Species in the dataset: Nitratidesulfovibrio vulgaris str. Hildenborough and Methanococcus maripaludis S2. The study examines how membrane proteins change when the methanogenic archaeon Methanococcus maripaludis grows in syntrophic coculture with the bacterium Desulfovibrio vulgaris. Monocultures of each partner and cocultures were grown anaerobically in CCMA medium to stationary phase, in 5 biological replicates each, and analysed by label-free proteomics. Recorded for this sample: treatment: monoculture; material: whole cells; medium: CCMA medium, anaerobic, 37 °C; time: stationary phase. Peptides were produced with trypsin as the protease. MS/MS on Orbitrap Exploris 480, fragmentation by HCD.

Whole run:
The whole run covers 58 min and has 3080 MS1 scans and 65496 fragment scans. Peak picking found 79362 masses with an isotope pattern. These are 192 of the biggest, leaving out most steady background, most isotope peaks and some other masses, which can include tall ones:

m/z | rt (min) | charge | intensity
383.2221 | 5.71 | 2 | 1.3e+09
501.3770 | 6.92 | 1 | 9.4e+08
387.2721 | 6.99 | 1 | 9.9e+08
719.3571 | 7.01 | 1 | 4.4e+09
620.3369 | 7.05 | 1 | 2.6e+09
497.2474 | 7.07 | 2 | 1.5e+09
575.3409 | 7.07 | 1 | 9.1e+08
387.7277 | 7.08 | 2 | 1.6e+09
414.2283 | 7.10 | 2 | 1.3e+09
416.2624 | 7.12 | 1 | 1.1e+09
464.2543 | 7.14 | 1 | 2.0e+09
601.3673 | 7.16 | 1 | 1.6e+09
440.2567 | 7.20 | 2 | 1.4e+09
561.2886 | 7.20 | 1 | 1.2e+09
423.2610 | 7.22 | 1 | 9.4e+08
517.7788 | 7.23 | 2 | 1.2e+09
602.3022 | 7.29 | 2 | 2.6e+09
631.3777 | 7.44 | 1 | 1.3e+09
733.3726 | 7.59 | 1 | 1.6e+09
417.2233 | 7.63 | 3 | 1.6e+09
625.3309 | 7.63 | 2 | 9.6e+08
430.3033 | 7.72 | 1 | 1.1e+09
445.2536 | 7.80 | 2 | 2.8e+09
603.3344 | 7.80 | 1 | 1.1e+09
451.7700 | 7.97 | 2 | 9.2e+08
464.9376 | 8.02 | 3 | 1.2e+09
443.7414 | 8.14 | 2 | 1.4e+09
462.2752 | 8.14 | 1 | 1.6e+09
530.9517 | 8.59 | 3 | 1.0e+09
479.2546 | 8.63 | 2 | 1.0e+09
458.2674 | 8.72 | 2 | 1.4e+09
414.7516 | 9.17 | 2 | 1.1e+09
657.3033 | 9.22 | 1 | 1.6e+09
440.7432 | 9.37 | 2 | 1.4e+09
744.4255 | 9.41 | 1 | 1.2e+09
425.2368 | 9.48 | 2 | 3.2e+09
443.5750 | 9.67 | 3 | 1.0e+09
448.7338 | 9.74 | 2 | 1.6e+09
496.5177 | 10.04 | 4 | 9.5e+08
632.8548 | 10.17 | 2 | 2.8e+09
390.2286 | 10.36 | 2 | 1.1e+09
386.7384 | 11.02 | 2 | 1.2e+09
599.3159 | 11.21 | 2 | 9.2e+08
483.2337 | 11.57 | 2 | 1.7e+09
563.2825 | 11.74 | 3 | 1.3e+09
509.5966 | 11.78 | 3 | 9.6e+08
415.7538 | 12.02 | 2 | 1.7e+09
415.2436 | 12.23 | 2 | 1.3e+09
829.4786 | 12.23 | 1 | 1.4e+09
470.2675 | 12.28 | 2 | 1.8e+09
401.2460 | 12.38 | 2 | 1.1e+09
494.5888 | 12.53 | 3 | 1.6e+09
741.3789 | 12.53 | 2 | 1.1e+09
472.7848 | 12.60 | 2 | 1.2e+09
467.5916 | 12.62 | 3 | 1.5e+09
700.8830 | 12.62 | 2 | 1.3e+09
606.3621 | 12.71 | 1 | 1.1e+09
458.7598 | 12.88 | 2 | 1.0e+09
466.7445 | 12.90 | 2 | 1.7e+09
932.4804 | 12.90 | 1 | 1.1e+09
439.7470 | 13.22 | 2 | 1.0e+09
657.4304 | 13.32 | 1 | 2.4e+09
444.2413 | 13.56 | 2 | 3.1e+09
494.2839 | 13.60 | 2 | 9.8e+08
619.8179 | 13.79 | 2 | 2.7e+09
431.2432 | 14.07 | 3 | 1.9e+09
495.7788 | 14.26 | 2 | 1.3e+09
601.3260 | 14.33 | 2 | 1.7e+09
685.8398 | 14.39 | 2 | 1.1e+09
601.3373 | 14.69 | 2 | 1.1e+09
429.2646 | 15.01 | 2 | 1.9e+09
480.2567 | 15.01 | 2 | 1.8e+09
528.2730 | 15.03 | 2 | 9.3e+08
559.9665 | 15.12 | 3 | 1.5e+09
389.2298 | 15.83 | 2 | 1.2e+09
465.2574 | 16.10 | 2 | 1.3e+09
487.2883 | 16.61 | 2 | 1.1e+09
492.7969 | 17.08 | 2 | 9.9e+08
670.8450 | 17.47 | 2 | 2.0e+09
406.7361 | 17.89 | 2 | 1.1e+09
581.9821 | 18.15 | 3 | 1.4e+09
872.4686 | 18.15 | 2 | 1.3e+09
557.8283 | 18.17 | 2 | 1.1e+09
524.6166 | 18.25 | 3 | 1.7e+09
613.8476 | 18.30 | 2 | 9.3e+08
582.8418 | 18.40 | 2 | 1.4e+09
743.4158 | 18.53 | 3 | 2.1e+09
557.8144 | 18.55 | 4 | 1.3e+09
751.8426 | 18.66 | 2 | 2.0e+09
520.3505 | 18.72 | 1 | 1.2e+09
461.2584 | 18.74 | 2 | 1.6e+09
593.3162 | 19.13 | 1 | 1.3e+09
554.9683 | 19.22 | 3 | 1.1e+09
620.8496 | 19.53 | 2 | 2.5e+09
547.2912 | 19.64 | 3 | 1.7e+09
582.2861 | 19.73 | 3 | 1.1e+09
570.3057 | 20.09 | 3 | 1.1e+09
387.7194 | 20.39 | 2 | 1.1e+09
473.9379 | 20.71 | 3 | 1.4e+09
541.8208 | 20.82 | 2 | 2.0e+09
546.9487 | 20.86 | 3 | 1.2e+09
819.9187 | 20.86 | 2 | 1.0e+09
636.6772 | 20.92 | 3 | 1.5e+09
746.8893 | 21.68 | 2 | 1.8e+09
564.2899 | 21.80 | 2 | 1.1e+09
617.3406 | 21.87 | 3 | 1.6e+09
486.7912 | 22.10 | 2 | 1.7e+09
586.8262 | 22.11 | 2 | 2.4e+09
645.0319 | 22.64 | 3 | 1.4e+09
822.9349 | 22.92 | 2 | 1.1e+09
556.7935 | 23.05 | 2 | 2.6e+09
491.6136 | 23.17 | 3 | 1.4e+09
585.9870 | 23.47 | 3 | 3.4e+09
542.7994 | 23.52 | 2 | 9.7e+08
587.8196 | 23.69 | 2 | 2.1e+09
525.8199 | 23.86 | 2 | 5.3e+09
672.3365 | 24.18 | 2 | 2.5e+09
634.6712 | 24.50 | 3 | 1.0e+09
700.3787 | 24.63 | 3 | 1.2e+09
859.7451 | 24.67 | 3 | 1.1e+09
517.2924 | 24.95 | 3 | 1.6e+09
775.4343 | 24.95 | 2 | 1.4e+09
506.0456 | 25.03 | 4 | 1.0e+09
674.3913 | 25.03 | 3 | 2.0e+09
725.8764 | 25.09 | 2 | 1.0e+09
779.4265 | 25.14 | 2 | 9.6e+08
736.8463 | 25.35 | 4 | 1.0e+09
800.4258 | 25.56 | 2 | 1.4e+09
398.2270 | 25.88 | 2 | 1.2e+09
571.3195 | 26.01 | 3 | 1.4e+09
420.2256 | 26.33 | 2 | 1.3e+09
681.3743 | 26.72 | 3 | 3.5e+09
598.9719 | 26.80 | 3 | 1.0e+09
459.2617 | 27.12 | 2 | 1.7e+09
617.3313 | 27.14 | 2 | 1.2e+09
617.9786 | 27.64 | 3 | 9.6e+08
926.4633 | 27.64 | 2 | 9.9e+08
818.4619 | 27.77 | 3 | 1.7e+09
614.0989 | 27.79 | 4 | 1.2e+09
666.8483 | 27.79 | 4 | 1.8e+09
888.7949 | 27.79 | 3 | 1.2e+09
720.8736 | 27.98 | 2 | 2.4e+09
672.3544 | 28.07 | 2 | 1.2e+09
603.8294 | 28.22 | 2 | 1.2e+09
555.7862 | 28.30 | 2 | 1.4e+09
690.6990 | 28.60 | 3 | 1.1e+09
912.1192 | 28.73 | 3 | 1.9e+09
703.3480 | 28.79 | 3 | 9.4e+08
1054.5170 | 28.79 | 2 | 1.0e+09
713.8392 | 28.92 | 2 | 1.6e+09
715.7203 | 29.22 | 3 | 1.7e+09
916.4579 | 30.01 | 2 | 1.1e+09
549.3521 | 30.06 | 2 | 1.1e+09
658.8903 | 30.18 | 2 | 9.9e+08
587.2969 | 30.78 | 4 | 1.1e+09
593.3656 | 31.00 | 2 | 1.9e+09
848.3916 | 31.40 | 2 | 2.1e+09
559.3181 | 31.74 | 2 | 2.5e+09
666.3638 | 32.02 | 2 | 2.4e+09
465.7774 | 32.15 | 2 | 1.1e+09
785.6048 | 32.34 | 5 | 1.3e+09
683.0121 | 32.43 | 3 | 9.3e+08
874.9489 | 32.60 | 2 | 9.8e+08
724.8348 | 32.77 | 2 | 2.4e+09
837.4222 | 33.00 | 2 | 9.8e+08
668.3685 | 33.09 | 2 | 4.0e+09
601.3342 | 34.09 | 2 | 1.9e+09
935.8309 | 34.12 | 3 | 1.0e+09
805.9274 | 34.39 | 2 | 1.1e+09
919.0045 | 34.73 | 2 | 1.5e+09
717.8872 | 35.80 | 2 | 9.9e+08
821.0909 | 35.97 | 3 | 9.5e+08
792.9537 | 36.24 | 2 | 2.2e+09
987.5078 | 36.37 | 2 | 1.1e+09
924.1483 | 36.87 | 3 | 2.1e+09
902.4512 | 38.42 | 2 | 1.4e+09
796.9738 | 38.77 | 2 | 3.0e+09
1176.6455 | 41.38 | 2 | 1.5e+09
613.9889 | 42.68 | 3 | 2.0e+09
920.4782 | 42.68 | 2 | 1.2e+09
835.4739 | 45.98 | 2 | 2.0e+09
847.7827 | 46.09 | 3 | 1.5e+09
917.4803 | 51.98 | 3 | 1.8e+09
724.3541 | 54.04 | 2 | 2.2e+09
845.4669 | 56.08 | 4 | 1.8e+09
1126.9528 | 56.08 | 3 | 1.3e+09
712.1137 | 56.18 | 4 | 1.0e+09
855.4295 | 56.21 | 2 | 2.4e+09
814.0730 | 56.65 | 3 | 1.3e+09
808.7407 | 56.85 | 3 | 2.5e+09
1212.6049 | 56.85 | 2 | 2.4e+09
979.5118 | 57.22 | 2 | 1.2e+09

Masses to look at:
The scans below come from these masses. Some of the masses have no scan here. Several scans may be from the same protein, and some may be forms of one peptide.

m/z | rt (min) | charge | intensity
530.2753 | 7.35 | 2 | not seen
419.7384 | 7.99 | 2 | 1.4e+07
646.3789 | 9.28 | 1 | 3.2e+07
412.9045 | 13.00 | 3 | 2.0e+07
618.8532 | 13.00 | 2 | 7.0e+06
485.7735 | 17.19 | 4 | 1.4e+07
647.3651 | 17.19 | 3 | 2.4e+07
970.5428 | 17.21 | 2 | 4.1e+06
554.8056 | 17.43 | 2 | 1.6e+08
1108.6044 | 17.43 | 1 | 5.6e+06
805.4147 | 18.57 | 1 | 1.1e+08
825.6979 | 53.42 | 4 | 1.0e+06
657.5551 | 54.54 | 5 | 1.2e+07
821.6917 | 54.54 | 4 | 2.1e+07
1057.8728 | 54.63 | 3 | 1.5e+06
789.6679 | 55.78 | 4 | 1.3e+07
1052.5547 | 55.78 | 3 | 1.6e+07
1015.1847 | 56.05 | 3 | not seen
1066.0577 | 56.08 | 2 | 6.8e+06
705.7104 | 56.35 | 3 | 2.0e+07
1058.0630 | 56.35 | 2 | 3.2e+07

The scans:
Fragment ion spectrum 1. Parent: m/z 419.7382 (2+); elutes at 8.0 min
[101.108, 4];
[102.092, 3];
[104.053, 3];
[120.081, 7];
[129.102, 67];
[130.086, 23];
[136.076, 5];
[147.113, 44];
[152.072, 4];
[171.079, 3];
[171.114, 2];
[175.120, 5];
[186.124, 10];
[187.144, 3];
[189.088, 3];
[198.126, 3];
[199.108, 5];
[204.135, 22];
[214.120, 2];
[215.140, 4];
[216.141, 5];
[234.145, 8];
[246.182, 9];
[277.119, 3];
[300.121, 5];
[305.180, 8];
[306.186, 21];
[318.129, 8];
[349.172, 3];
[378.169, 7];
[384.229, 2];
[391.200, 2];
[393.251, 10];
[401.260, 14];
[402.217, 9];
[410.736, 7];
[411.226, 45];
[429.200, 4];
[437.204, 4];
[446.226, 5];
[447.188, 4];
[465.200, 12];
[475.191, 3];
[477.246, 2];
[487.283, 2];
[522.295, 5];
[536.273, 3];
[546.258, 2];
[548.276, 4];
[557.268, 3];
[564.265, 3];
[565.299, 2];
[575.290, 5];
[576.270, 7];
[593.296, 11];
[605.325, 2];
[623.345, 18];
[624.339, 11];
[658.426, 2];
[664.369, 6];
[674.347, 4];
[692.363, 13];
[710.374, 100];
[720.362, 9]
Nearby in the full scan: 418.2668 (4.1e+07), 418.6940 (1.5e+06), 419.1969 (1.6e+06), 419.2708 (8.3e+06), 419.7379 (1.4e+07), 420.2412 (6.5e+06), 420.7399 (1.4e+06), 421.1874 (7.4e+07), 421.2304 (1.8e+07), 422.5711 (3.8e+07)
Peaks accounted for:
m/z 147.113: y1 +K
m/z 246.182: y2 +V
m/z 393.251: y3 +F
m/z 522.295: y4 +E
m/z 623.345: y5 +T
m/z 710.374: y6 +S
m/z 446.226: b4
m/z 593.296: b5 +F
m/z 692.363: b6 +V
m/z 129.102: y1-H2O
m/z 130.086: y1-NH3
m/z 605.325: y5-H2O
m/z 198.126: b2-H2O
m/z 199.108: b2-NH3
m/z 429.200: b4-NH3
m/z 575.290: b5-H2O
m/z 576.270: b5-NH3
m/z 674.347: b6-H2O
m/z 101.108: a1
m/z 565.299: a5
m/z 664.369: a6
m/z 410.736: precursor-H2O++
m/z 411.226: precursor-NH3++
m/z 171.079: internal ST-H2O
m/z 189.088: internal ST
m/z 277.119: internal EF
m/z 300.121: internal STE-H2O
m/z 318.129: internal STE
m/z 378.169: internal TEF
m/z 465.200: internal STEF
m/z 120.081: Imm-F
Peptide call: KSTEFVK
ID confidence: firm

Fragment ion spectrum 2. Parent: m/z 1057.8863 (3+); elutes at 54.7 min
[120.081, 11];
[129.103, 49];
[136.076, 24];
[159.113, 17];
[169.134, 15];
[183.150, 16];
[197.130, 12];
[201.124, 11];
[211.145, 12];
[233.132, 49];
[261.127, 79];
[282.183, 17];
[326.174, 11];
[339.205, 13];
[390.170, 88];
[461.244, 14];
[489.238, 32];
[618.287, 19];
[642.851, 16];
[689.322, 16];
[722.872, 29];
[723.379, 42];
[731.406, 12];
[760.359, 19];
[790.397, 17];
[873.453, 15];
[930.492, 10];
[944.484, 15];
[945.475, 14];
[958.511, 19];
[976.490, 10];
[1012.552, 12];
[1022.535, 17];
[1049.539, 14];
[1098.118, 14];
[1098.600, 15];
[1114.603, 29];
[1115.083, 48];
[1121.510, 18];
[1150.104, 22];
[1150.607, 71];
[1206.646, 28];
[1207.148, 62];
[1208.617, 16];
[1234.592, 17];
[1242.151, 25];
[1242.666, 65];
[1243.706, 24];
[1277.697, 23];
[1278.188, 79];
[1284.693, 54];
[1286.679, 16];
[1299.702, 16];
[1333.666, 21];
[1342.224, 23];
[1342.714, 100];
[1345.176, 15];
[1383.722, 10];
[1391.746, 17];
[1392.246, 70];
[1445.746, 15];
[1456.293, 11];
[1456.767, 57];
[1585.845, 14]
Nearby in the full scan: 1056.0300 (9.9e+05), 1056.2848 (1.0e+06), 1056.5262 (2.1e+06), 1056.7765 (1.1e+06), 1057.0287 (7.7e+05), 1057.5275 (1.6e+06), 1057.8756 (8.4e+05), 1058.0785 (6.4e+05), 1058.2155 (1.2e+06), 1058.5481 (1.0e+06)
Peaks accounted for:
m/z 930.492: y8
m/z 1284.693: y11 +PKE
m/z 642.851: y11++
m/z 1585.845: y14 +GMI
m/z 1022.535: y18++
m/z 1114.603: y20++ +LA
m/z 1150.104: y21++ +A
m/z 1206.646: y22++ +L
m/z 1242.151: y23++ +A
m/z 1277.697: y24++ +A
m/z 1342.224: y25++ +E
m/z 1391.746: y26++ +V
m/z 1456.293: y27++ +E
m/z 261.127: b2 +M(ox)L
m/z 390.170: b3 +E
m/z 489.238: b4 +V
m/z 618.287: b5 +E
m/z 689.322: b6 +A
m/z 760.359: b7 +A
m/z 873.453: b8 +L
m/z 944.484: b9 +A
m/z 129.103: y1-H2O
m/z 1049.539: y19-NH3++
m/z 1333.666: y25-NH3++
m/z 197.130: b2-CH4SO
m/z 326.174: b3-CH4SO
m/z 233.132: a2
m/z 461.244: a4
m/z 1207.148: y22++ M+1
Peptide call: M(ox)LEVEAALALAESELGMIPKEAAEEINRK
ID confidence: good

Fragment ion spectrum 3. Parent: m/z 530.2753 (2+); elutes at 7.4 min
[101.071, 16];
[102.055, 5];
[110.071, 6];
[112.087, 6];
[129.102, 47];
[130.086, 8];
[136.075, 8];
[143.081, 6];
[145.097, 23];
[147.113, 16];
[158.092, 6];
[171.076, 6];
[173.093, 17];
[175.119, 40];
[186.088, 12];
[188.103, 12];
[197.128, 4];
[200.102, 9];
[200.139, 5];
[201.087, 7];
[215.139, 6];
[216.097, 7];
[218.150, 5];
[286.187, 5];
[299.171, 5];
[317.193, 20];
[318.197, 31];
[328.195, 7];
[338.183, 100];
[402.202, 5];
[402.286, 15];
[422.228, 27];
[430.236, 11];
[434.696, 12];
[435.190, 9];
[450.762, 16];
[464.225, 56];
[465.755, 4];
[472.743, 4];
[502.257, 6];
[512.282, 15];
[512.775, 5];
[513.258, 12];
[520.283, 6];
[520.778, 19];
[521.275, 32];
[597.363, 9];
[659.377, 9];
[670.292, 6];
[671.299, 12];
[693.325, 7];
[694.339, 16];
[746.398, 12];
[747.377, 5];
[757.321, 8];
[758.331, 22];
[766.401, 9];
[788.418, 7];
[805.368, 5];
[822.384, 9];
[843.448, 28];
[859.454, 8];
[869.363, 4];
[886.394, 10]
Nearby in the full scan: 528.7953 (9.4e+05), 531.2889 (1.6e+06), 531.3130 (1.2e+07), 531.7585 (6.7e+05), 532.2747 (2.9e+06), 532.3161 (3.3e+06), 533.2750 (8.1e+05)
Peaks accounted for:
m/z 147.113: y1 +K
m/z 659.377: y5
m/z 788.418: y6 +E
m/z 859.454: y7 +A
m/z 430.236: y7++
m/z 465.755: y8++ +A
m/z 201.087: b2 +EA
m/z 757.321: b7
m/z 129.102: y1-H2O
m/z 130.086: y1-NH3
m/z 286.187: y2-NH3
m/z 102.055: a1
m/z 173.093: a2
m/z 521.275: precursor-H2O++
m/z 112.087: Imm-R-NH3
Peptide call: EAAEEINRK
ID confidence: good

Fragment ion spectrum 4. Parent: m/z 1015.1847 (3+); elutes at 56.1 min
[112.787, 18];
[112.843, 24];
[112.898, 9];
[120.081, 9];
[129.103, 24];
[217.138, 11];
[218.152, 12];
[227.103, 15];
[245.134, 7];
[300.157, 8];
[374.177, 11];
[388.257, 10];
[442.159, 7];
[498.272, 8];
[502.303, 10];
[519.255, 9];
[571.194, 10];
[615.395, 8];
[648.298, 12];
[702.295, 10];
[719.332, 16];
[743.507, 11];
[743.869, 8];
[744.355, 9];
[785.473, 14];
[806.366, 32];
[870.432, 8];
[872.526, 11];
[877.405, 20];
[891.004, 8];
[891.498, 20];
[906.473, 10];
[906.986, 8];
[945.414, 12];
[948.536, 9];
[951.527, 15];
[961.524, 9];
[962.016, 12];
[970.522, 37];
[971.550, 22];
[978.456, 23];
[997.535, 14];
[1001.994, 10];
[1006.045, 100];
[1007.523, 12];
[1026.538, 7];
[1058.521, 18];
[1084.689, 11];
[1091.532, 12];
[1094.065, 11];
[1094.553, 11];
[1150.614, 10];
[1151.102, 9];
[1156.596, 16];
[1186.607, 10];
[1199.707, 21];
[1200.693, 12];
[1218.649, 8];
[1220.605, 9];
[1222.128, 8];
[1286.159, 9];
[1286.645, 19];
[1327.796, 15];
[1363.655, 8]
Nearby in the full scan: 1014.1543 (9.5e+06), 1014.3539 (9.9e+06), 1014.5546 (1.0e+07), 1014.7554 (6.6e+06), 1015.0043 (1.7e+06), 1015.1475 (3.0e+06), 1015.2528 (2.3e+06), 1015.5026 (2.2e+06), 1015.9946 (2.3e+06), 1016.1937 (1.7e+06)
Peaks accounted for:
m/z 1156.596: y10
m/z 1001.994: y18++
m/z 1058.521: y19++ +L
m/z 1094.065: y20++ +A
m/z 1150.614: y21++ +L
m/z 1286.159: y24++ +EAA
m/z 245.134: b2 +ML
m/z 374.177: b3 +E
m/z 744.355: b7
m/z 1026.538: y19-CH4SO++
m/z 217.138: a2
Peptide call: MLEVEAALALAESELGM(ox)IPKEAAEEINR
ID confidence: good

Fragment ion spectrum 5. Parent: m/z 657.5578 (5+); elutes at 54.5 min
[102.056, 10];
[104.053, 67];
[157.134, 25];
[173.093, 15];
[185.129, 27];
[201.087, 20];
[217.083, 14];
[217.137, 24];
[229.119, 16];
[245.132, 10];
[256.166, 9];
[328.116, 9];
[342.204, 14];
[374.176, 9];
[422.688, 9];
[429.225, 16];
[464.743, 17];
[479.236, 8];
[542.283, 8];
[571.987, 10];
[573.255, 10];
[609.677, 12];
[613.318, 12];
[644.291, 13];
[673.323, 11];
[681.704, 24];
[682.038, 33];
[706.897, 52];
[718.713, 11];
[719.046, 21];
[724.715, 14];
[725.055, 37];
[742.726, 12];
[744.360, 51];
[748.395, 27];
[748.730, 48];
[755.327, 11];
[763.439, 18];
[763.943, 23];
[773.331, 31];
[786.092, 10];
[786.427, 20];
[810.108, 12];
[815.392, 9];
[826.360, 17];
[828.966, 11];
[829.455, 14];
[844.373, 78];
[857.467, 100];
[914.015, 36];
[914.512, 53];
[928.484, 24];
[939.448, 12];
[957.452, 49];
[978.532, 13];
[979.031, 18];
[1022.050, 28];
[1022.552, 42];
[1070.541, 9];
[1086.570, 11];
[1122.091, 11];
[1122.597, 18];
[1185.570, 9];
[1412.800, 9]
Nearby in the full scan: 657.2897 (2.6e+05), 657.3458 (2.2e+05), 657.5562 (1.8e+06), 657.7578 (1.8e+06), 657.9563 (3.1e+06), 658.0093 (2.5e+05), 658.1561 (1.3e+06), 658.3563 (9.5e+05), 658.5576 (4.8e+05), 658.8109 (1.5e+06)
Against scan 4, this peptide measures about 240.22 Da heavier. Recurring here: that scan's b2, b3 and b7. Shifted by that mass, divided by the ion's charge: that scan's y18++ to 1122.091 (y20++ here).
Peaks accounted for:
m/z 1412.800: y12
m/z 706.897: y12++
m/z 763.439: y13++ +I
m/z 828.966: y14++ +M
m/z 857.467: y15++ +G
m/z 571.987: y15+++
m/z 914.015: y16++ +L
m/z 609.677: y16+++
m/z 978.532: y17++ +E
m/z 1022.050: y18++ +S
m/z 681.704: y18+++
m/z 1086.570: y19++ +E
m/z 724.715: y19+++
m/z 1122.091: y20++ +A
m/z 748.395: y20+++
m/z 786.092: y21+++ +L
m/z 245.132: b2 +ML
m/z 374.176: b3 +E
m/z 673.323: b6 +VEA
m/z 744.360: b7 +A
m/z 928.484: b9 +LA
m/z 217.137: a2
m/z 157.134: internal AL-CO
m/z 173.093: internal EA-CO
m/z 185.129: internal AL
m/z 201.087: internal EA
m/z 217.083: internal ES
m/z 229.119: internal EV
m/z 256.166: internal AAL
m/z 342.204: internal LEV
m/z 102.056: Imm-E
m/z 104.053: Imm-M
m/z 682.038: y18+++ M+1
m/z 748.730: y20+++ M+1
m/z 763.943: y13++ M+1
m/z 786.427: y21+++ M+1
m/z 914.512: y16++ M+1
m/z 979.031: y17++ M+1
m/z 1022.552: y18++ M+1
m/z 1122.597: y20++ M+1
Peptide call: MLEVEAALALAESELGMIPKEAAEEINRKK
ID confidence: good

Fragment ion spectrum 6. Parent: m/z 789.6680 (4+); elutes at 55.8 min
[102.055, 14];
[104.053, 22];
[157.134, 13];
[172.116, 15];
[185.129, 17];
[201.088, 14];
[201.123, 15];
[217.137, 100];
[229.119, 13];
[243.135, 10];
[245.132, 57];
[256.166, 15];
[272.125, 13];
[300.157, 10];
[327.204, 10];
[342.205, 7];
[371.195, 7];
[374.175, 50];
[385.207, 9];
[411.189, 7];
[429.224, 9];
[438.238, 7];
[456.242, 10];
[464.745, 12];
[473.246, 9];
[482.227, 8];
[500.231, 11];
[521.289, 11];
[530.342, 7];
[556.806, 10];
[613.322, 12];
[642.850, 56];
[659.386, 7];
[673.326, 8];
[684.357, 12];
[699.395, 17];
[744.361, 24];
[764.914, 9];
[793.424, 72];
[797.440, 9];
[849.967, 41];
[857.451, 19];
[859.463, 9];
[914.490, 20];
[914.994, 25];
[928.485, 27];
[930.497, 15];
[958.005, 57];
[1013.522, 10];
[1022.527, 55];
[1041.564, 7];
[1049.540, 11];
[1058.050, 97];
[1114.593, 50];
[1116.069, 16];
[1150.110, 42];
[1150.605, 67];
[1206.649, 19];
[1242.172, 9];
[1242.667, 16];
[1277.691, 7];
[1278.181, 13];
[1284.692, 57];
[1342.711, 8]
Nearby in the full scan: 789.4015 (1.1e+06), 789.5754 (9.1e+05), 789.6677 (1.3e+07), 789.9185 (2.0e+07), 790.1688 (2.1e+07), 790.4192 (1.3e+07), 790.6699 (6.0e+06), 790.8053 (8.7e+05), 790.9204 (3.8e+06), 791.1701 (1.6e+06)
Relative to scan 2, the neutral mass is about 15.99 Da lighter. Shared peaks include that scan's y11, y11++, y18++, y20++, y21++, y22++, y23++ and y24++. Moved by the same mass: that scan's b2 to 245.132, b3 to 374.175, b4 to 473.246, b6 to 673.326, b7 to 744.361.
Peaks accounted for:
m/z 530.342: y4
m/z 659.386: y5 +E
m/z 859.463: y7 +AE
m/z 930.497: y8 +A
m/z 1284.692: y11 +PKE
m/z 642.850: y11++
m/z 699.395: y12++ +I
m/z 764.914: y13++ +M
m/z 793.424: y14++ +G
m/z 849.967: y15++ +L
m/z 914.490: y16++ +E
m/z 958.005: y17++ +S
m/z 1022.527: y18++ +E
m/z 1058.050: y19++ +A
m/z 1114.593: y20++ +L
m/z 1150.110: y21++ +A
m/z 1206.649: y22++ +L
m/z 1242.172: y23++ +A
m/z 1277.691: y24++ +A
m/z 245.132: b2 +ML
m/z 374.175: b3 +E
m/z 473.246: b4 +V
m/z 673.326: b6 +EA
m/z 744.361: b7 +A
m/z 857.451: b8 +L
m/z 928.485: b9 +A
m/z 1041.564: b10 +L
m/z 1013.522: y18-H2O++
m/z 1049.540: y19-NH3++
m/z 217.137: a2
m/z 157.134: internal AL-CO
m/z 185.129: internal AL
m/z 201.088: internal EA
m/z 201.123: internal EV-CO
m/z 229.119: internal EV
m/z 243.135: internal LE
m/z 256.166: internal AAL
m/z 272.125: internal EAA
m/z 300.157: internal VEA
m/z 327.204: internal AALA
m/z 342.205: internal LEV
m/z 371.195: internal VEAA
m/z 385.207: internal EAAL
m/z 102.055: Imm-E
m/z 104.053: Imm-M
m/z 914.994: y16++ M+1
m/z 1150.605: y21++ M+1
m/z 1242.667: y23++ M+1
Peptide call: MLEVEAALALAESELGMIPKEAAEEINRK
ID confidence: firm

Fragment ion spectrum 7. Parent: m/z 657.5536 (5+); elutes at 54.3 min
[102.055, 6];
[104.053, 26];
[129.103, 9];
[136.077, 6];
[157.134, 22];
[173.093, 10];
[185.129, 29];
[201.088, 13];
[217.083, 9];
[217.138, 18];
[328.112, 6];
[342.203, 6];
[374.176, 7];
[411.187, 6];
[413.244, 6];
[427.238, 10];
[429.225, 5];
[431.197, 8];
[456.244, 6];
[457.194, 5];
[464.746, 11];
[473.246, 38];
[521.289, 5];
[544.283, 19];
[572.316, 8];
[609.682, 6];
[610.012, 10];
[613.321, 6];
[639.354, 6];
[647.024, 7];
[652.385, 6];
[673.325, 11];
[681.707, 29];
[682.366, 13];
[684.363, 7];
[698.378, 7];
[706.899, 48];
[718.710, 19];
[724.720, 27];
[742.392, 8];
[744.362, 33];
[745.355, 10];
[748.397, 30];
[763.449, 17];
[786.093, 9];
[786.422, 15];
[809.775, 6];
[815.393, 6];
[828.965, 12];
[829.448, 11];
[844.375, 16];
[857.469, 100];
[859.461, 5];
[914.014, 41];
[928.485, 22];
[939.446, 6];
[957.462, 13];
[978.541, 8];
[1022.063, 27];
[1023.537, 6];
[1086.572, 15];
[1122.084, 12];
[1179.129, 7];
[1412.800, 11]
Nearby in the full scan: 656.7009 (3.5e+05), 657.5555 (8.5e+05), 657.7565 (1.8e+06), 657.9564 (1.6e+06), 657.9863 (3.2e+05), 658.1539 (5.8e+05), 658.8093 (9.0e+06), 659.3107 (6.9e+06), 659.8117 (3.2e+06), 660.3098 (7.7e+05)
The same precursor as scan 5 and at about the same time. The peaks in common include that scan's y17++, y18++, y18+++, y19++, y19+++, y20++, y20+++ and y21+++.
Peaks accounted for:
m/z 1412.800: y12
m/z 706.899: y12++
m/z 763.449: y13++ +I
m/z 828.965: y14++ +M
m/z 857.469: y15++ +G
m/z 914.014: y16++ +L
m/z 609.682: y16+++
m/z 978.541: y17++ +E
m/z 1022.063: y18++ +S
m/z 681.707: y18+++
m/z 1086.572: y19++ +E
m/z 724.720: y19+++
m/z 1122.084: y20++ +A
m/z 748.397: y20+++
m/z 786.093: y21+++ +L
m/z 809.775: y22+++ +A
m/z 374.176: b3 +MLE
m/z 473.246: b4 +V
m/z 673.325: b6 +EA
m/z 744.362: b7 +A
m/z 928.485: b9 +LA
m/z 129.103: y1-H2O
m/z 521.289: y9-NH3++
m/z 698.378: y12-NH3++
m/z 217.138: a2
m/z 157.134: internal AL-CO
m/z 173.093: internal EA-CO
m/z 185.129: internal AL
m/z 201.088: internal EA
m/z 217.083: internal ES
m/z 342.203: internal LEV
m/z 431.197: internal ELGM
m/z 102.055: Imm-E
m/z 104.053: Imm-M
m/z 610.012: y16+++ M+1
m/z 786.422: y21+++ M+1
Peptide call: MLEVEAALALAESELGMIPKEAAEEINRKK
ID confidence: firm

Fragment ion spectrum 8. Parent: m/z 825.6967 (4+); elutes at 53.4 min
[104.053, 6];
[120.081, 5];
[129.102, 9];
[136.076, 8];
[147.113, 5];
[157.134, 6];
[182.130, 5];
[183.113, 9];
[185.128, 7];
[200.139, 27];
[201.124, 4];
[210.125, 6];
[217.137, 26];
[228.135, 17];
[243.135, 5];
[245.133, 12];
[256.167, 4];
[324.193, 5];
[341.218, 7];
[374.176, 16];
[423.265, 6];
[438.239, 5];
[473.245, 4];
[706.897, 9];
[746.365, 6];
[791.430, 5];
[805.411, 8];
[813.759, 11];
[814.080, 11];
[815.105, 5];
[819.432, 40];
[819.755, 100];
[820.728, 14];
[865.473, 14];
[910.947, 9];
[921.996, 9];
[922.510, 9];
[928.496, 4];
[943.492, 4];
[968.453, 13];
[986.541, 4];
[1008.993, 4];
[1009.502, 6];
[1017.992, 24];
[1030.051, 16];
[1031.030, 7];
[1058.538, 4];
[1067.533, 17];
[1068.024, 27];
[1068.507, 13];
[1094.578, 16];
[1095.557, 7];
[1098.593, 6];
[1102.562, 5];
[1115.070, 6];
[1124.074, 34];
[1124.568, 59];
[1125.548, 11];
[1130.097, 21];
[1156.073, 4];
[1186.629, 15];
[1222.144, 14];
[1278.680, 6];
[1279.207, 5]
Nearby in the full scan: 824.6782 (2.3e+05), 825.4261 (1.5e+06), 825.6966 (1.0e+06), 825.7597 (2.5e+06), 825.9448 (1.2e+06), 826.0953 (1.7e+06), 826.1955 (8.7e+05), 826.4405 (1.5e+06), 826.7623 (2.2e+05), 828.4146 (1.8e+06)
Against scan 5, the neutral mass is about 16.01 Da heavier. Recurring here: scan 5's b2, b3, b9 and y12++. Shifted by that mass, divided by the ion's charge: scan 5's y15++ to 865.473, y16++ to 921.996, y17++ to 986.541, y18++ to 1030.051, y19++ to 1094.578.
Peaks accounted for:
m/z 147.113: y1 +K
m/z 706.897: y12++
m/z 865.473: y15++ +GM(ox)I
m/z 921.996: y16++ +L
m/z 986.541: y17++ +E
m/z 1030.051: y18++ +S
m/z 1094.578: y19++ +E
m/z 1130.097: y20++ +A
m/z 1186.629: y21++ +L
m/z 791.430: y21+++
m/z 1222.144: y22++ +A
m/z 815.105: y22+++
m/z 1278.680: y23++ +L
m/z 245.133: b2 +ML
m/z 374.176: b3 +E
m/z 473.245: b4 +V
m/z 928.496: b9
m/z 129.102: y1-H2O
m/z 217.137: a2
m/z 256.167: internal AAL
m/z 104.053: Imm-M
Peptide call: MLEVEAALALAESELGM(ox)IPKEAAEEINRKK
ID confidence: good

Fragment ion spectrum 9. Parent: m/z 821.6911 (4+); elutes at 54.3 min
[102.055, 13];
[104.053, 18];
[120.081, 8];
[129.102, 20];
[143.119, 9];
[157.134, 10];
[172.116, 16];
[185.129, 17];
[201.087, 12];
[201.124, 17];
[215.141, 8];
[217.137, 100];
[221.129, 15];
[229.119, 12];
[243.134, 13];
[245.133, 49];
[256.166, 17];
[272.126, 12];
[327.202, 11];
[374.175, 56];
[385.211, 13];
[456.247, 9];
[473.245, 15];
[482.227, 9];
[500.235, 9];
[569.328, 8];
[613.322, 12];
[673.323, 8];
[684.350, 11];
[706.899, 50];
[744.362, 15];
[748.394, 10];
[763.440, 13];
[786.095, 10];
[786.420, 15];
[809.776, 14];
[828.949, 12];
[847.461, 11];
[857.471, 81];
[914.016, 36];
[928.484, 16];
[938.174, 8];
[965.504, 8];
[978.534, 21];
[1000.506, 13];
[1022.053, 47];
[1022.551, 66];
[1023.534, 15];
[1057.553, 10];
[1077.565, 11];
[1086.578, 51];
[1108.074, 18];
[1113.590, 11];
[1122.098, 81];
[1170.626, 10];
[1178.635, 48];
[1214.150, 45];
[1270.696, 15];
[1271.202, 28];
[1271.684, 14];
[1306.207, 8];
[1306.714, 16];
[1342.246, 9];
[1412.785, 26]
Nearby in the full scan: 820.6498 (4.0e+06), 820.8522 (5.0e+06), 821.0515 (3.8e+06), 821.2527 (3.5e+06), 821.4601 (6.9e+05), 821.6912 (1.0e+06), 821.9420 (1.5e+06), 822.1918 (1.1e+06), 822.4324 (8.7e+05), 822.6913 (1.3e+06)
The same neutral mass as scan 7, in a different charge state and at about the same time. Shared peaks include scan 7's y16++, y17++, y18++, y19++, y20++, y20+++, y21+++ and y22+++.
Peaks accounted for:
m/z 1412.785: y12
m/z 706.899: y12++
m/z 763.440: y13++ +I
m/z 828.949: y14++ +M
m/z 857.471: y15++ +G
m/z 914.016: y16++ +L
m/z 978.534: y17++ +E
m/z 1022.053: y18++ +S
m/z 1086.578: y19++ +E
m/z 1122.098: y20++ +A
m/z 748.394: y20+++
m/z 1178.635: y21++ +L
m/z 786.095: y21+++
m/z 1214.150: y22++ +A
m/z 809.776: y22+++
m/z 1270.696: y23++ +L
m/z 847.461: y23+++
m/z 1306.207: y24++ +A
m/z 245.133: b2 +ML
m/z 374.175: b3 +E
m/z 473.245: b4 +V
m/z 673.323: b6 +EA
m/z 744.362: b7 +A
m/z 928.484: b9 +LA
m/z 1113.590: b21++
m/z 129.102: y1-H2O
m/z 1170.626: y10-NH3
m/z 1077.565: y19-H2O++
m/z 217.137: a2
m/z 157.134: internal AL-CO
m/z 185.129: internal AL
m/z 201.087: internal EA
m/z 201.124: internal EV-CO
m/z 215.141: internal LE-CO
m/z 229.119: internal EV
m/z 243.134: internal LE
m/z 256.166: internal AAL
m/z 272.126: internal EAA
m/z 327.202: internal AALA
m/z 385.211: internal EAAL
m/z 102.055: Imm-E
m/z 104.053: Imm-M
m/z 1022.551: y18++ M+1
m/z 1271.202: y23++ M+1
m/z 1306.714: y24++ M+1
Peptide call: MLEVEAALALAESELGMIPKEAAEEINRKK
ID confidence: firm

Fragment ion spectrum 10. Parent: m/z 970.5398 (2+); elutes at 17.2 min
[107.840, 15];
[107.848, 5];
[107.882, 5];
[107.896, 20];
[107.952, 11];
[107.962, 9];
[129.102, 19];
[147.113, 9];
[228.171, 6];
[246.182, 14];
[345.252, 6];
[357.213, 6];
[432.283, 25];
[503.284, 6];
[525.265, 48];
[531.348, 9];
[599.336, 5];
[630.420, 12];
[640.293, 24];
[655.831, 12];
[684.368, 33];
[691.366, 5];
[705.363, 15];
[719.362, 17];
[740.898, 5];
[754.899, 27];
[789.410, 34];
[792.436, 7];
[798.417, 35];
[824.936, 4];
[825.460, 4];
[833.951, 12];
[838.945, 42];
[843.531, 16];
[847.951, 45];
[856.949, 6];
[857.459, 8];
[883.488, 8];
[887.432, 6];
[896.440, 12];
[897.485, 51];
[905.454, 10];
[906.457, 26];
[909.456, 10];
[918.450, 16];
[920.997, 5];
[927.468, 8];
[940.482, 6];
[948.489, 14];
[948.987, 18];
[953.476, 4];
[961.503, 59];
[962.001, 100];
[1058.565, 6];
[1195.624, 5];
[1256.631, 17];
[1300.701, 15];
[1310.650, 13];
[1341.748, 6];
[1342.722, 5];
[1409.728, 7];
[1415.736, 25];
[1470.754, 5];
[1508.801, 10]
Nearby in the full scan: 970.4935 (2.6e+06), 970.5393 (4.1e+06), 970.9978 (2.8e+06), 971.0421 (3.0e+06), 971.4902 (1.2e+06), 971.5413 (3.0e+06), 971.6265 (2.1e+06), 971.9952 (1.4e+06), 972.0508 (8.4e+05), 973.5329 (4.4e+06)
Peaks accounted for:
m/z 147.113: y1 +K
m/z 246.182: y2 +V
m/z 345.252: y3 +V
m/z 432.283: y4 +S
m/z 531.348: y5 +V
m/z 630.420: y6 +V
m/z 1341.748: y12
m/z 1470.754: y13 +E
m/z 792.436: y14++ +I
m/z 856.949: y15++ +E
m/z 920.997: y16++ +K
m/z 228.171: b2 +VK
m/z 357.213: b3 +E
m/z 599.336: b5 +IE
m/z 1058.565: b9
m/z 1195.624: b10 +H
m/z 1310.650: b11 +D
m/z 655.831: b11++
m/z 1409.728: b12 +V
m/z 705.363: b12++
m/z 1508.801: b13 +V
m/z 754.899: b13++
m/z 798.417: b14++ +S
m/z 847.951: b15++ +V
m/z 897.485: b16++ +V
m/z 129.102: y1-H2O
m/z 789.410: b14-H2O++
m/z 838.945: b15-H2O++
Peptide call: VKEIEMATRHDVVSVVK
ID confidence: firm

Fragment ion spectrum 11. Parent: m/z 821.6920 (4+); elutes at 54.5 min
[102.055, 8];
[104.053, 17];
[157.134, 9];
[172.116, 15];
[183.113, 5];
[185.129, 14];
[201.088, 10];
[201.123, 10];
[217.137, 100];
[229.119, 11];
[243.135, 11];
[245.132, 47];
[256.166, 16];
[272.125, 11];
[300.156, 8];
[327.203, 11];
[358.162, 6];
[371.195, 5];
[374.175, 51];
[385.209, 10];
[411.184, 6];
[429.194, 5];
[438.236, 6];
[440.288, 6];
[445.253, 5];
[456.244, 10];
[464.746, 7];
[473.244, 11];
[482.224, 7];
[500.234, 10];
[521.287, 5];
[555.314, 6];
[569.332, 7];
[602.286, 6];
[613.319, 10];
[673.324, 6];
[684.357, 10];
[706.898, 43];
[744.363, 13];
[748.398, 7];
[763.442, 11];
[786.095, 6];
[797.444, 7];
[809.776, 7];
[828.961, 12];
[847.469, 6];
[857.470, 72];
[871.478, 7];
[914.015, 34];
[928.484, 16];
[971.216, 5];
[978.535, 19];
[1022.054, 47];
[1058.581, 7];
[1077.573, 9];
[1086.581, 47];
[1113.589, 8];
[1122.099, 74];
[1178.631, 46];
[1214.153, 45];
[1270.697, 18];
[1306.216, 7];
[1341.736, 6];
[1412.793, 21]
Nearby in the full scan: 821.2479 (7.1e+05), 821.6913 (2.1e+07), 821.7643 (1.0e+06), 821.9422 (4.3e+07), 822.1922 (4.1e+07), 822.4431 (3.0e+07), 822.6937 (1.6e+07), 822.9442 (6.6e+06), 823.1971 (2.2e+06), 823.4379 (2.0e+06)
Same precursor as scan 9 and at about the same time. Recurring here: scan 9's y20+++, y21++, y21+++, y22++, y22+++, y23++, y23+++ and y24++.
Peaks accounted for:
m/z 1412.793: y12
m/z 706.898: y12++
m/z 763.442: y13++ +I
m/z 828.961: y14++ +M
m/z 857.470: y15++ +G
m/z 914.015: y16++ +L
m/z 978.535: y17++ +E
m/z 1022.054: y18++ +S
m/z 1086.581: y19++ +E
m/z 1122.099: y20++ +A
m/z 748.398: y20+++
m/z 1178.631: y21++ +L
m/z 786.095: y21+++
m/z 1214.153: y22++ +A
m/z 809.776: y22+++
m/z 1270.697: y23++ +L
m/z 847.469: y23+++
m/z 1306.216: y24++ +A
m/z 1341.736: y25++ +A
m/z 245.132: b2 +ML
m/z 374.175: b3 +E
m/z 473.244: b4 +V
m/z 602.286: b5 +E
m/z 673.324: b6 +A
m/z 744.363: b7 +A
m/z 928.484: b9 +LA
m/z 1113.589: b21++
m/z 521.287: y9-NH3++
m/z 1077.573: y19-H2O++
m/z 217.137: a2
m/z 445.253: a4
m/z 157.134: internal AL-CO
m/z 185.129: internal AL
m/z 201.088: internal EA
m/z 201.123: internal EV-CO
m/z 229.119: internal EV
m/z 243.135: internal LE
m/z 256.166: internal AAL
m/z 272.125: internal EAA
m/z 300.156: internal VEA
m/z 327.203: internal AALA
m/z 358.162: internal EVE
m/z 371.195: internal VEAA
m/z 385.209: internal EAAL
m/z 102.055: Imm-E
m/z 104.053: Imm-M
Peptide call: MLEVEAALALAESELGMIPKEAAEEINRKK
ID confidence: firm

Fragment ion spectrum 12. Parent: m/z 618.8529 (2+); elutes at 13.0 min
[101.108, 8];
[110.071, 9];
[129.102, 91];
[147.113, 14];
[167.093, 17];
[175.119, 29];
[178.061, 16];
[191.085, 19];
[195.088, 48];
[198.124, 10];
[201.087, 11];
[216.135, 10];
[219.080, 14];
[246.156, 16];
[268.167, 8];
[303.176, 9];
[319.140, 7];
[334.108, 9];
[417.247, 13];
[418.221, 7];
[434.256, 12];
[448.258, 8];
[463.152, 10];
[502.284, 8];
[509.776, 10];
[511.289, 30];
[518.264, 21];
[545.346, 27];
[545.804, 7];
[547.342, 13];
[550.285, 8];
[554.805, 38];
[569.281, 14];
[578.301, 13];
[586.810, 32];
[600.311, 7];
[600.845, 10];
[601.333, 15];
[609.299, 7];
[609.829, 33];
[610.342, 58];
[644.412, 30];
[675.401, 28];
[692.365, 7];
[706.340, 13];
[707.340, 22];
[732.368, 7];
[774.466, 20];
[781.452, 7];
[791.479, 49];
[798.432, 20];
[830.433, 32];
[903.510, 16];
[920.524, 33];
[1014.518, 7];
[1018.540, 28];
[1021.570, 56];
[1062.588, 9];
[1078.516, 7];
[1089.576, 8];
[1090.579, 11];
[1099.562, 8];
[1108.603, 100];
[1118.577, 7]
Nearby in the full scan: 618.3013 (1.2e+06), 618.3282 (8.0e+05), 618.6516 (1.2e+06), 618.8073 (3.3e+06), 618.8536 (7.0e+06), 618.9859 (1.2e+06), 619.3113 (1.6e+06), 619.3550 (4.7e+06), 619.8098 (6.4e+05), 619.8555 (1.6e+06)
Compared with scan 1, the neutral mass is about 398.23 Da heavier. The peaks in common include scan 1's b6. Shifted by that mass: that scan's y1 to 545.346 (y4 here), y2 to 644.412 (y5 here), y3 to 791.479 (y6 here), y4 to 920.524 (y7 here), y5 to 1021.570 (y8 here).
Peaks accounted for:
m/z 175.119: y1 +R
m/z 417.247: y3 +LE
m/z 545.346: y4 +K
m/z 644.412: y5 +V
m/z 791.479: y6 +F
m/z 920.524: y7 +E
m/z 1021.570: y8 +T
m/z 511.289: y8++
m/z 1108.603: y9 +S
m/z 554.805: y9++
m/z 216.135: b2 +KS
m/z 692.365: b6
m/z 1062.588: b9 +KLE
m/z 502.284: y8-H2O++
m/z 545.804: y9-H2O++
m/z 198.124: b2-H2O
m/z 101.108: a1
m/z 610.342: precursor-NH3++
Peptide call: KSTEFVKLER
ID confidence: firm

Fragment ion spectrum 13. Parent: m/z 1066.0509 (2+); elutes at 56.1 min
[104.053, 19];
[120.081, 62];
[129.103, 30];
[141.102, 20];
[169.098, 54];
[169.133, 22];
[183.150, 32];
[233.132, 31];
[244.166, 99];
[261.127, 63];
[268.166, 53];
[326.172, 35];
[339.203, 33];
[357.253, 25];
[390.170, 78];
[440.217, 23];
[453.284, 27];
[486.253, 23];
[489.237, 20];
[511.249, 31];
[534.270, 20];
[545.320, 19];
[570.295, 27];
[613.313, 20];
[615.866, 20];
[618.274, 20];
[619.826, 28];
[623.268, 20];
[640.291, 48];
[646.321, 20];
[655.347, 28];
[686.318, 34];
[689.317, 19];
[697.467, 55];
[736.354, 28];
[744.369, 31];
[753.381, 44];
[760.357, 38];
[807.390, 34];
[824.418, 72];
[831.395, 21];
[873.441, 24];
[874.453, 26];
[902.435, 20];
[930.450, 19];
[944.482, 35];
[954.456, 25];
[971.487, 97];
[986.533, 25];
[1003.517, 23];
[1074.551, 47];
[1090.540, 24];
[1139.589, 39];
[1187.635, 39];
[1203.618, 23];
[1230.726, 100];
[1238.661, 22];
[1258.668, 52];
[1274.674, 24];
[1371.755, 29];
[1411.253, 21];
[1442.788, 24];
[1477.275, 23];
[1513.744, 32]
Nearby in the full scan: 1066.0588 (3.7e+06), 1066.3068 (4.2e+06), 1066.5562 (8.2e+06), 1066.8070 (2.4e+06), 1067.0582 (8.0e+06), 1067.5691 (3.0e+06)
Relative to scan 2, this peptide measures about 1040.55 Da lighter. The peaks in common include that scan's b2, b3, b4, b5, b6, b7, b8 and b9.
Peaks accounted for:
m/z 244.166: y2 +PK
m/z 357.253: y3 +I
m/z 545.320: y5 +GM
m/z 1003.517: y9
m/z 1074.551: y10 +A
m/z 1187.635: y11 +L
m/z 1258.668: y12 +A
m/z 1371.755: y13 +L
m/z 1442.788: y14 +A
m/z 261.127: b2 +M(ox)L
m/z 390.170: b3 +E
m/z 489.237: b4 +V
m/z 618.274: b5 +E
m/z 689.317: b6 +A
m/z 760.357: b7 +A
m/z 873.441: b8 +L
m/z 944.482: b9 +A
m/z 129.103: y1-H2O
m/z 326.172: b3-CH4SO
m/z 233.132: a2
m/z 104.053: Imm-M
Peptide call: M(ox)LEVEAALALAESELGMIPK
ID confidence: good

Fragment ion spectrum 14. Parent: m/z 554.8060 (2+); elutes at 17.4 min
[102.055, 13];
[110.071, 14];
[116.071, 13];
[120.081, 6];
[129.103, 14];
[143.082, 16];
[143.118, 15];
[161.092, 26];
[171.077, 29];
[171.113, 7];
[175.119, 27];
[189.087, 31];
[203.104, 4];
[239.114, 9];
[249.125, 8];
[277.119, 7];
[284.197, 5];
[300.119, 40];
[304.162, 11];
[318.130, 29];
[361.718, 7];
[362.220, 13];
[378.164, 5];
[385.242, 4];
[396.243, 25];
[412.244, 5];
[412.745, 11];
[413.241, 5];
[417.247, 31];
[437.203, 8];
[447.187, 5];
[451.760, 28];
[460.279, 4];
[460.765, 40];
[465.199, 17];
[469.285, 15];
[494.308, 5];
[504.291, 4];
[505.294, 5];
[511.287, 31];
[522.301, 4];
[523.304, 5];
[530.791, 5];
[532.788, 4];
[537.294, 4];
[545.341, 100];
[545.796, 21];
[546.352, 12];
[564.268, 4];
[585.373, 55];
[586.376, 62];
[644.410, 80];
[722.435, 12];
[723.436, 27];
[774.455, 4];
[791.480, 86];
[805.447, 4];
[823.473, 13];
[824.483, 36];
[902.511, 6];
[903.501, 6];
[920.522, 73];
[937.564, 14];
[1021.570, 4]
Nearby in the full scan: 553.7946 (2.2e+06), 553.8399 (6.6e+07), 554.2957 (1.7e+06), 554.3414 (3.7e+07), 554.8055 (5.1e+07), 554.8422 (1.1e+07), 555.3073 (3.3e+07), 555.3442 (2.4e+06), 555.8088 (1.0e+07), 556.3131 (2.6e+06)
Relative to scan 12, this peptide measures about 128.09 Da lighter. Shared peaks include scan 12's y1, y3, y4, y5, y6, y7, y8 and y8++. Moved by the same mass: scan 12's b6 to 564.268 (b5 here).
Peaks accounted for:
m/z 175.119: y1 +R
m/z 304.162: y2 +E
m/z 417.247: y3 +L
m/z 545.341: y4 +K
m/z 644.410: y5 +V
m/z 791.480: y6 +F
m/z 396.243: y6++
m/z 920.522: y7 +E
m/z 460.765: y7++
m/z 1021.570: y8 +T
m/z 511.287: y8++
m/z 189.087: b2 +ST
m/z 318.130: b3 +E
m/z 465.199: b4 +F
m/z 564.268: b5 +V
m/z 805.447: b7 +KL
m/z 774.455: y6-NH3
m/z 902.511: y7-H2O
m/z 903.501: y7-NH3
m/z 451.760: y7-H2O++
m/z 171.077: b2-H2O
m/z 300.119: b3-H2O
m/z 447.187: b4-H2O
m/z 161.092: a2
m/z 437.203: a4
m/z 545.796: precursor-H2O++
m/z 249.125: internal EF-CO
m/z 277.119: internal EF
m/z 378.164: internal TEF
m/z 102.055: Imm-E
m/z 120.081: Imm-F
Peptide call: STEFVKLER
ID confidence: firm
Probably co-isolated: GIITHPTVLR (2+, m/z 553.84): b2 171.113, b3 284.197, b5 522.301, y5 585.373, y6 722.435

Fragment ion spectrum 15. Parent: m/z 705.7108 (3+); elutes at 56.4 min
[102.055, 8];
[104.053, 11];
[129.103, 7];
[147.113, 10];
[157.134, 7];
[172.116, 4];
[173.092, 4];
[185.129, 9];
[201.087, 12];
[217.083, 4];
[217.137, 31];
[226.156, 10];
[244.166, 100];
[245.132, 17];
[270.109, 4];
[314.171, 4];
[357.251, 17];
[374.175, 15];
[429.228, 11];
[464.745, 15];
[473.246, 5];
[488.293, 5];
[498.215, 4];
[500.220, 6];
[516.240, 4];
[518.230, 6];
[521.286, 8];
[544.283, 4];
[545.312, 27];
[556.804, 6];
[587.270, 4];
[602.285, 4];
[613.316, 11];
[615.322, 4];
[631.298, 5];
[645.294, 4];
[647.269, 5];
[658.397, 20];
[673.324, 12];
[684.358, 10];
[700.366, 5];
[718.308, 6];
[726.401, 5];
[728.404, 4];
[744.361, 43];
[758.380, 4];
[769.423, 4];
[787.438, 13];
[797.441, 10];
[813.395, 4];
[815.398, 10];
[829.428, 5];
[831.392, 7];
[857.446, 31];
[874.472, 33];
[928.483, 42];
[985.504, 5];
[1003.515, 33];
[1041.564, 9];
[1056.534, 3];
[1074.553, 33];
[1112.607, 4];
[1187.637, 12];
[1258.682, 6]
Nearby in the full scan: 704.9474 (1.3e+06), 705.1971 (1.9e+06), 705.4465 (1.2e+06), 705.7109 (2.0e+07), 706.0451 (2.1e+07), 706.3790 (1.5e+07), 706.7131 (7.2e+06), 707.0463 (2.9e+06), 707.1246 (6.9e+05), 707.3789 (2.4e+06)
Compared with scan 13, this peptide measures about 15.98 Da lighter. Recurring here: scan 13's y2, y3, y5, y9, y10, y11 and y12. Moved by the same mass: that scan's b5 to 602.285, b8 to 857.446.
Peaks accounted for:
m/z 147.113: y1 +K
m/z 244.166: y2 +P
m/z 357.251: y3 +I
m/z 488.293: y4 +M
m/z 545.312: y5 +G
m/z 658.397: y6 +L
m/z 787.438: y7 +E
m/z 874.472: y8 +S
m/z 1003.515: y9 +E
m/z 1074.553: y10 +A
m/z 1187.637: y11 +L
m/z 1258.682: y12 +A
m/z 245.132: b2 +ML
m/z 374.175: b3 +E
m/z 473.246: b4 +V
m/z 602.285: b5 +E
m/z 673.324: b6 +A
m/z 744.361: b7 +A
m/z 857.446: b8 +L
m/z 928.483: b9 +A
m/z 1041.564: b10 +L
m/z 1112.607: b11 +A
m/z 129.103: y1-H2O
m/z 226.156: y2-H2O
m/z 769.423: y7-H2O
m/z 429.228: y8-NH3++
m/z 985.504: y9-H2O
m/z 1056.534: y10-H2O
m/z 217.137: a2
m/z 157.134: internal AL-CO
m/z 173.092: internal EA-CO
m/z 185.129: internal AL
m/z 201.087: internal EA
m/z 217.083: internal ES
m/z 314.171: internal LAE
m/z 102.055: Imm-E
m/z 104.053: Imm-M
Peptide call: MLEVEAALALAESELGMIPK
ID confidence: firm

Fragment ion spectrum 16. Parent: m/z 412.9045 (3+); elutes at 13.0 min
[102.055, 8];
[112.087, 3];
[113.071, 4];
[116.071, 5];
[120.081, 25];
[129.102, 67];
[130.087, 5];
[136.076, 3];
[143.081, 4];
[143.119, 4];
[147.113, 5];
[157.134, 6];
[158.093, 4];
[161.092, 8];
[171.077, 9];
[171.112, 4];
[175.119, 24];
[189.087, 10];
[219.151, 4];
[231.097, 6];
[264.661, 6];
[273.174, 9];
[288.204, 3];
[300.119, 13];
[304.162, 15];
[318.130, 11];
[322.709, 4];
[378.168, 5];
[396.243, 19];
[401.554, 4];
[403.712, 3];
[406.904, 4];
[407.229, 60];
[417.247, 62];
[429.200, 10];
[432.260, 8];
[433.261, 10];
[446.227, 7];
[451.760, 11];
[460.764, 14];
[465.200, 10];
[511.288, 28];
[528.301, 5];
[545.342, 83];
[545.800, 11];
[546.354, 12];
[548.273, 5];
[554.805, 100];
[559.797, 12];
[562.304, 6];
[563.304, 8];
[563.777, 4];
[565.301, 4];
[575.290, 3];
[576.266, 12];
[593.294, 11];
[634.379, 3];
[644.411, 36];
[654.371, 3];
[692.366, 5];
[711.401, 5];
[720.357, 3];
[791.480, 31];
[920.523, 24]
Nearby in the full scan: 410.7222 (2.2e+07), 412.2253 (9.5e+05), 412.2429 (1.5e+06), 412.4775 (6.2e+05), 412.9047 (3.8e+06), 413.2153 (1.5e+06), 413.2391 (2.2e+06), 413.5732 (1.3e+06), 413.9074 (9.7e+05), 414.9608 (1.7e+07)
Same neutral mass as scan 12, at another charge and at about the same time. Shared peaks include that scan's y1, y3, y4, y5, y6, y7, y8++ and y9++.
Peaks accounted for:
m/z 175.119: y1 +R
m/z 304.162: y2 +E
m/z 417.247: y3 +L
m/z 545.342: y4 +K
m/z 273.174: y4++
m/z 644.411: y5 +V
m/z 322.709: y5++
m/z 791.480: y6 +F
m/z 396.243: y6++
m/z 920.523: y7 +E
m/z 460.764: y7++
m/z 511.288: y8++ +T
m/z 554.805: y9++ +S
m/z 446.227: b4
m/z 593.294: b5 +F
m/z 692.366: b6 +V
m/z 158.093: y1-NH3
m/z 264.661: y4-NH3++
m/z 451.760: y7-H2O++
m/z 545.800: y9-H2O++
m/z 429.200: b4-NH3
m/z 576.266: b5-NH3
m/z 565.301: a5
m/z 406.904: precursor-H2O+++
m/z 407.229: precursor-NH3+++
m/z 161.092: internal ST-CO
m/z 171.077: internal ST-H2O
m/z 189.087: internal ST
m/z 231.097: internal TE
m/z 300.119: internal STE-H2O
m/z 318.130: internal STE
m/z 378.168: internal TEF
m/z 465.200: internal STEF
m/z 102.055: Imm-E
m/z 112.087: Imm-R-NH3
m/z 120.081: Imm-F
Peptide call: KSTEFVKLER
ID confidence: firm

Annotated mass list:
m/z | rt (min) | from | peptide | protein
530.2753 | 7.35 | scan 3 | EAAEEINRK | purB
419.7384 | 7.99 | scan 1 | KSTEFVK | purB
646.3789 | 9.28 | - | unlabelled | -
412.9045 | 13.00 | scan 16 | KSTEFVKLER | purB
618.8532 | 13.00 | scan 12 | KSTEFVKLER | purB
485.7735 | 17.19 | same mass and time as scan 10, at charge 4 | VKEIEMATRHDVVSVVK | purB
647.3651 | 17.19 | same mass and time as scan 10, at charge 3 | VKEIEMATRHDVVSVVK | purB
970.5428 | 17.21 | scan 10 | VKEIEMATRHDVVSVVK | purB
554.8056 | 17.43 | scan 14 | STEFVKLER | purB
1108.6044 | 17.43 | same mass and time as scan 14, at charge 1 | STEFVKLER | purB
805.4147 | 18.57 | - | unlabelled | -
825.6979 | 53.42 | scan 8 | MLEVEAALALAESELGM(ox)IPKEAAEEINRKK | purB
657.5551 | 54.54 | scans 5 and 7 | MLEVEAALALAESELGMIPKEAAEEINRKK | purB
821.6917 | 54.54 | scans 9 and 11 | MLEVEAALALAESELGMIPKEAAEEINRKK | purB
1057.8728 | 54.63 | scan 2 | M(ox)LEVEAALALAESELGMIPKEAAEEINRK | purB
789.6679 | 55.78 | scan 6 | MLEVEAALALAESELGMIPKEAAEEINRK | purB
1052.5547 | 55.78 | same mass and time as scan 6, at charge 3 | MLEVEAALALAESELGMIPKEAAEEINRK | purB
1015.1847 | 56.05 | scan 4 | MLEVEAALALAESELGM(ox)IPKEAAEEINR | purB
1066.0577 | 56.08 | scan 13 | M(ox)LEVEAALALAESELGMIPK | purB
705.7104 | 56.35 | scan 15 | MLEVEAALALAESELGMIPK | purB
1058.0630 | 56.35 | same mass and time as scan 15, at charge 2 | MLEVEAALALAESELGMIPK | purB

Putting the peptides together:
- Scans 1, 2, 3, 4, 5, 6, 7, 8, 9, 10, 11, 12, 13, 14, 15 and 16: 9 peptides of Adenylosuccinate lyase (purB, Q6LYM0). These scans cover residues 28-83 of its 449 residues.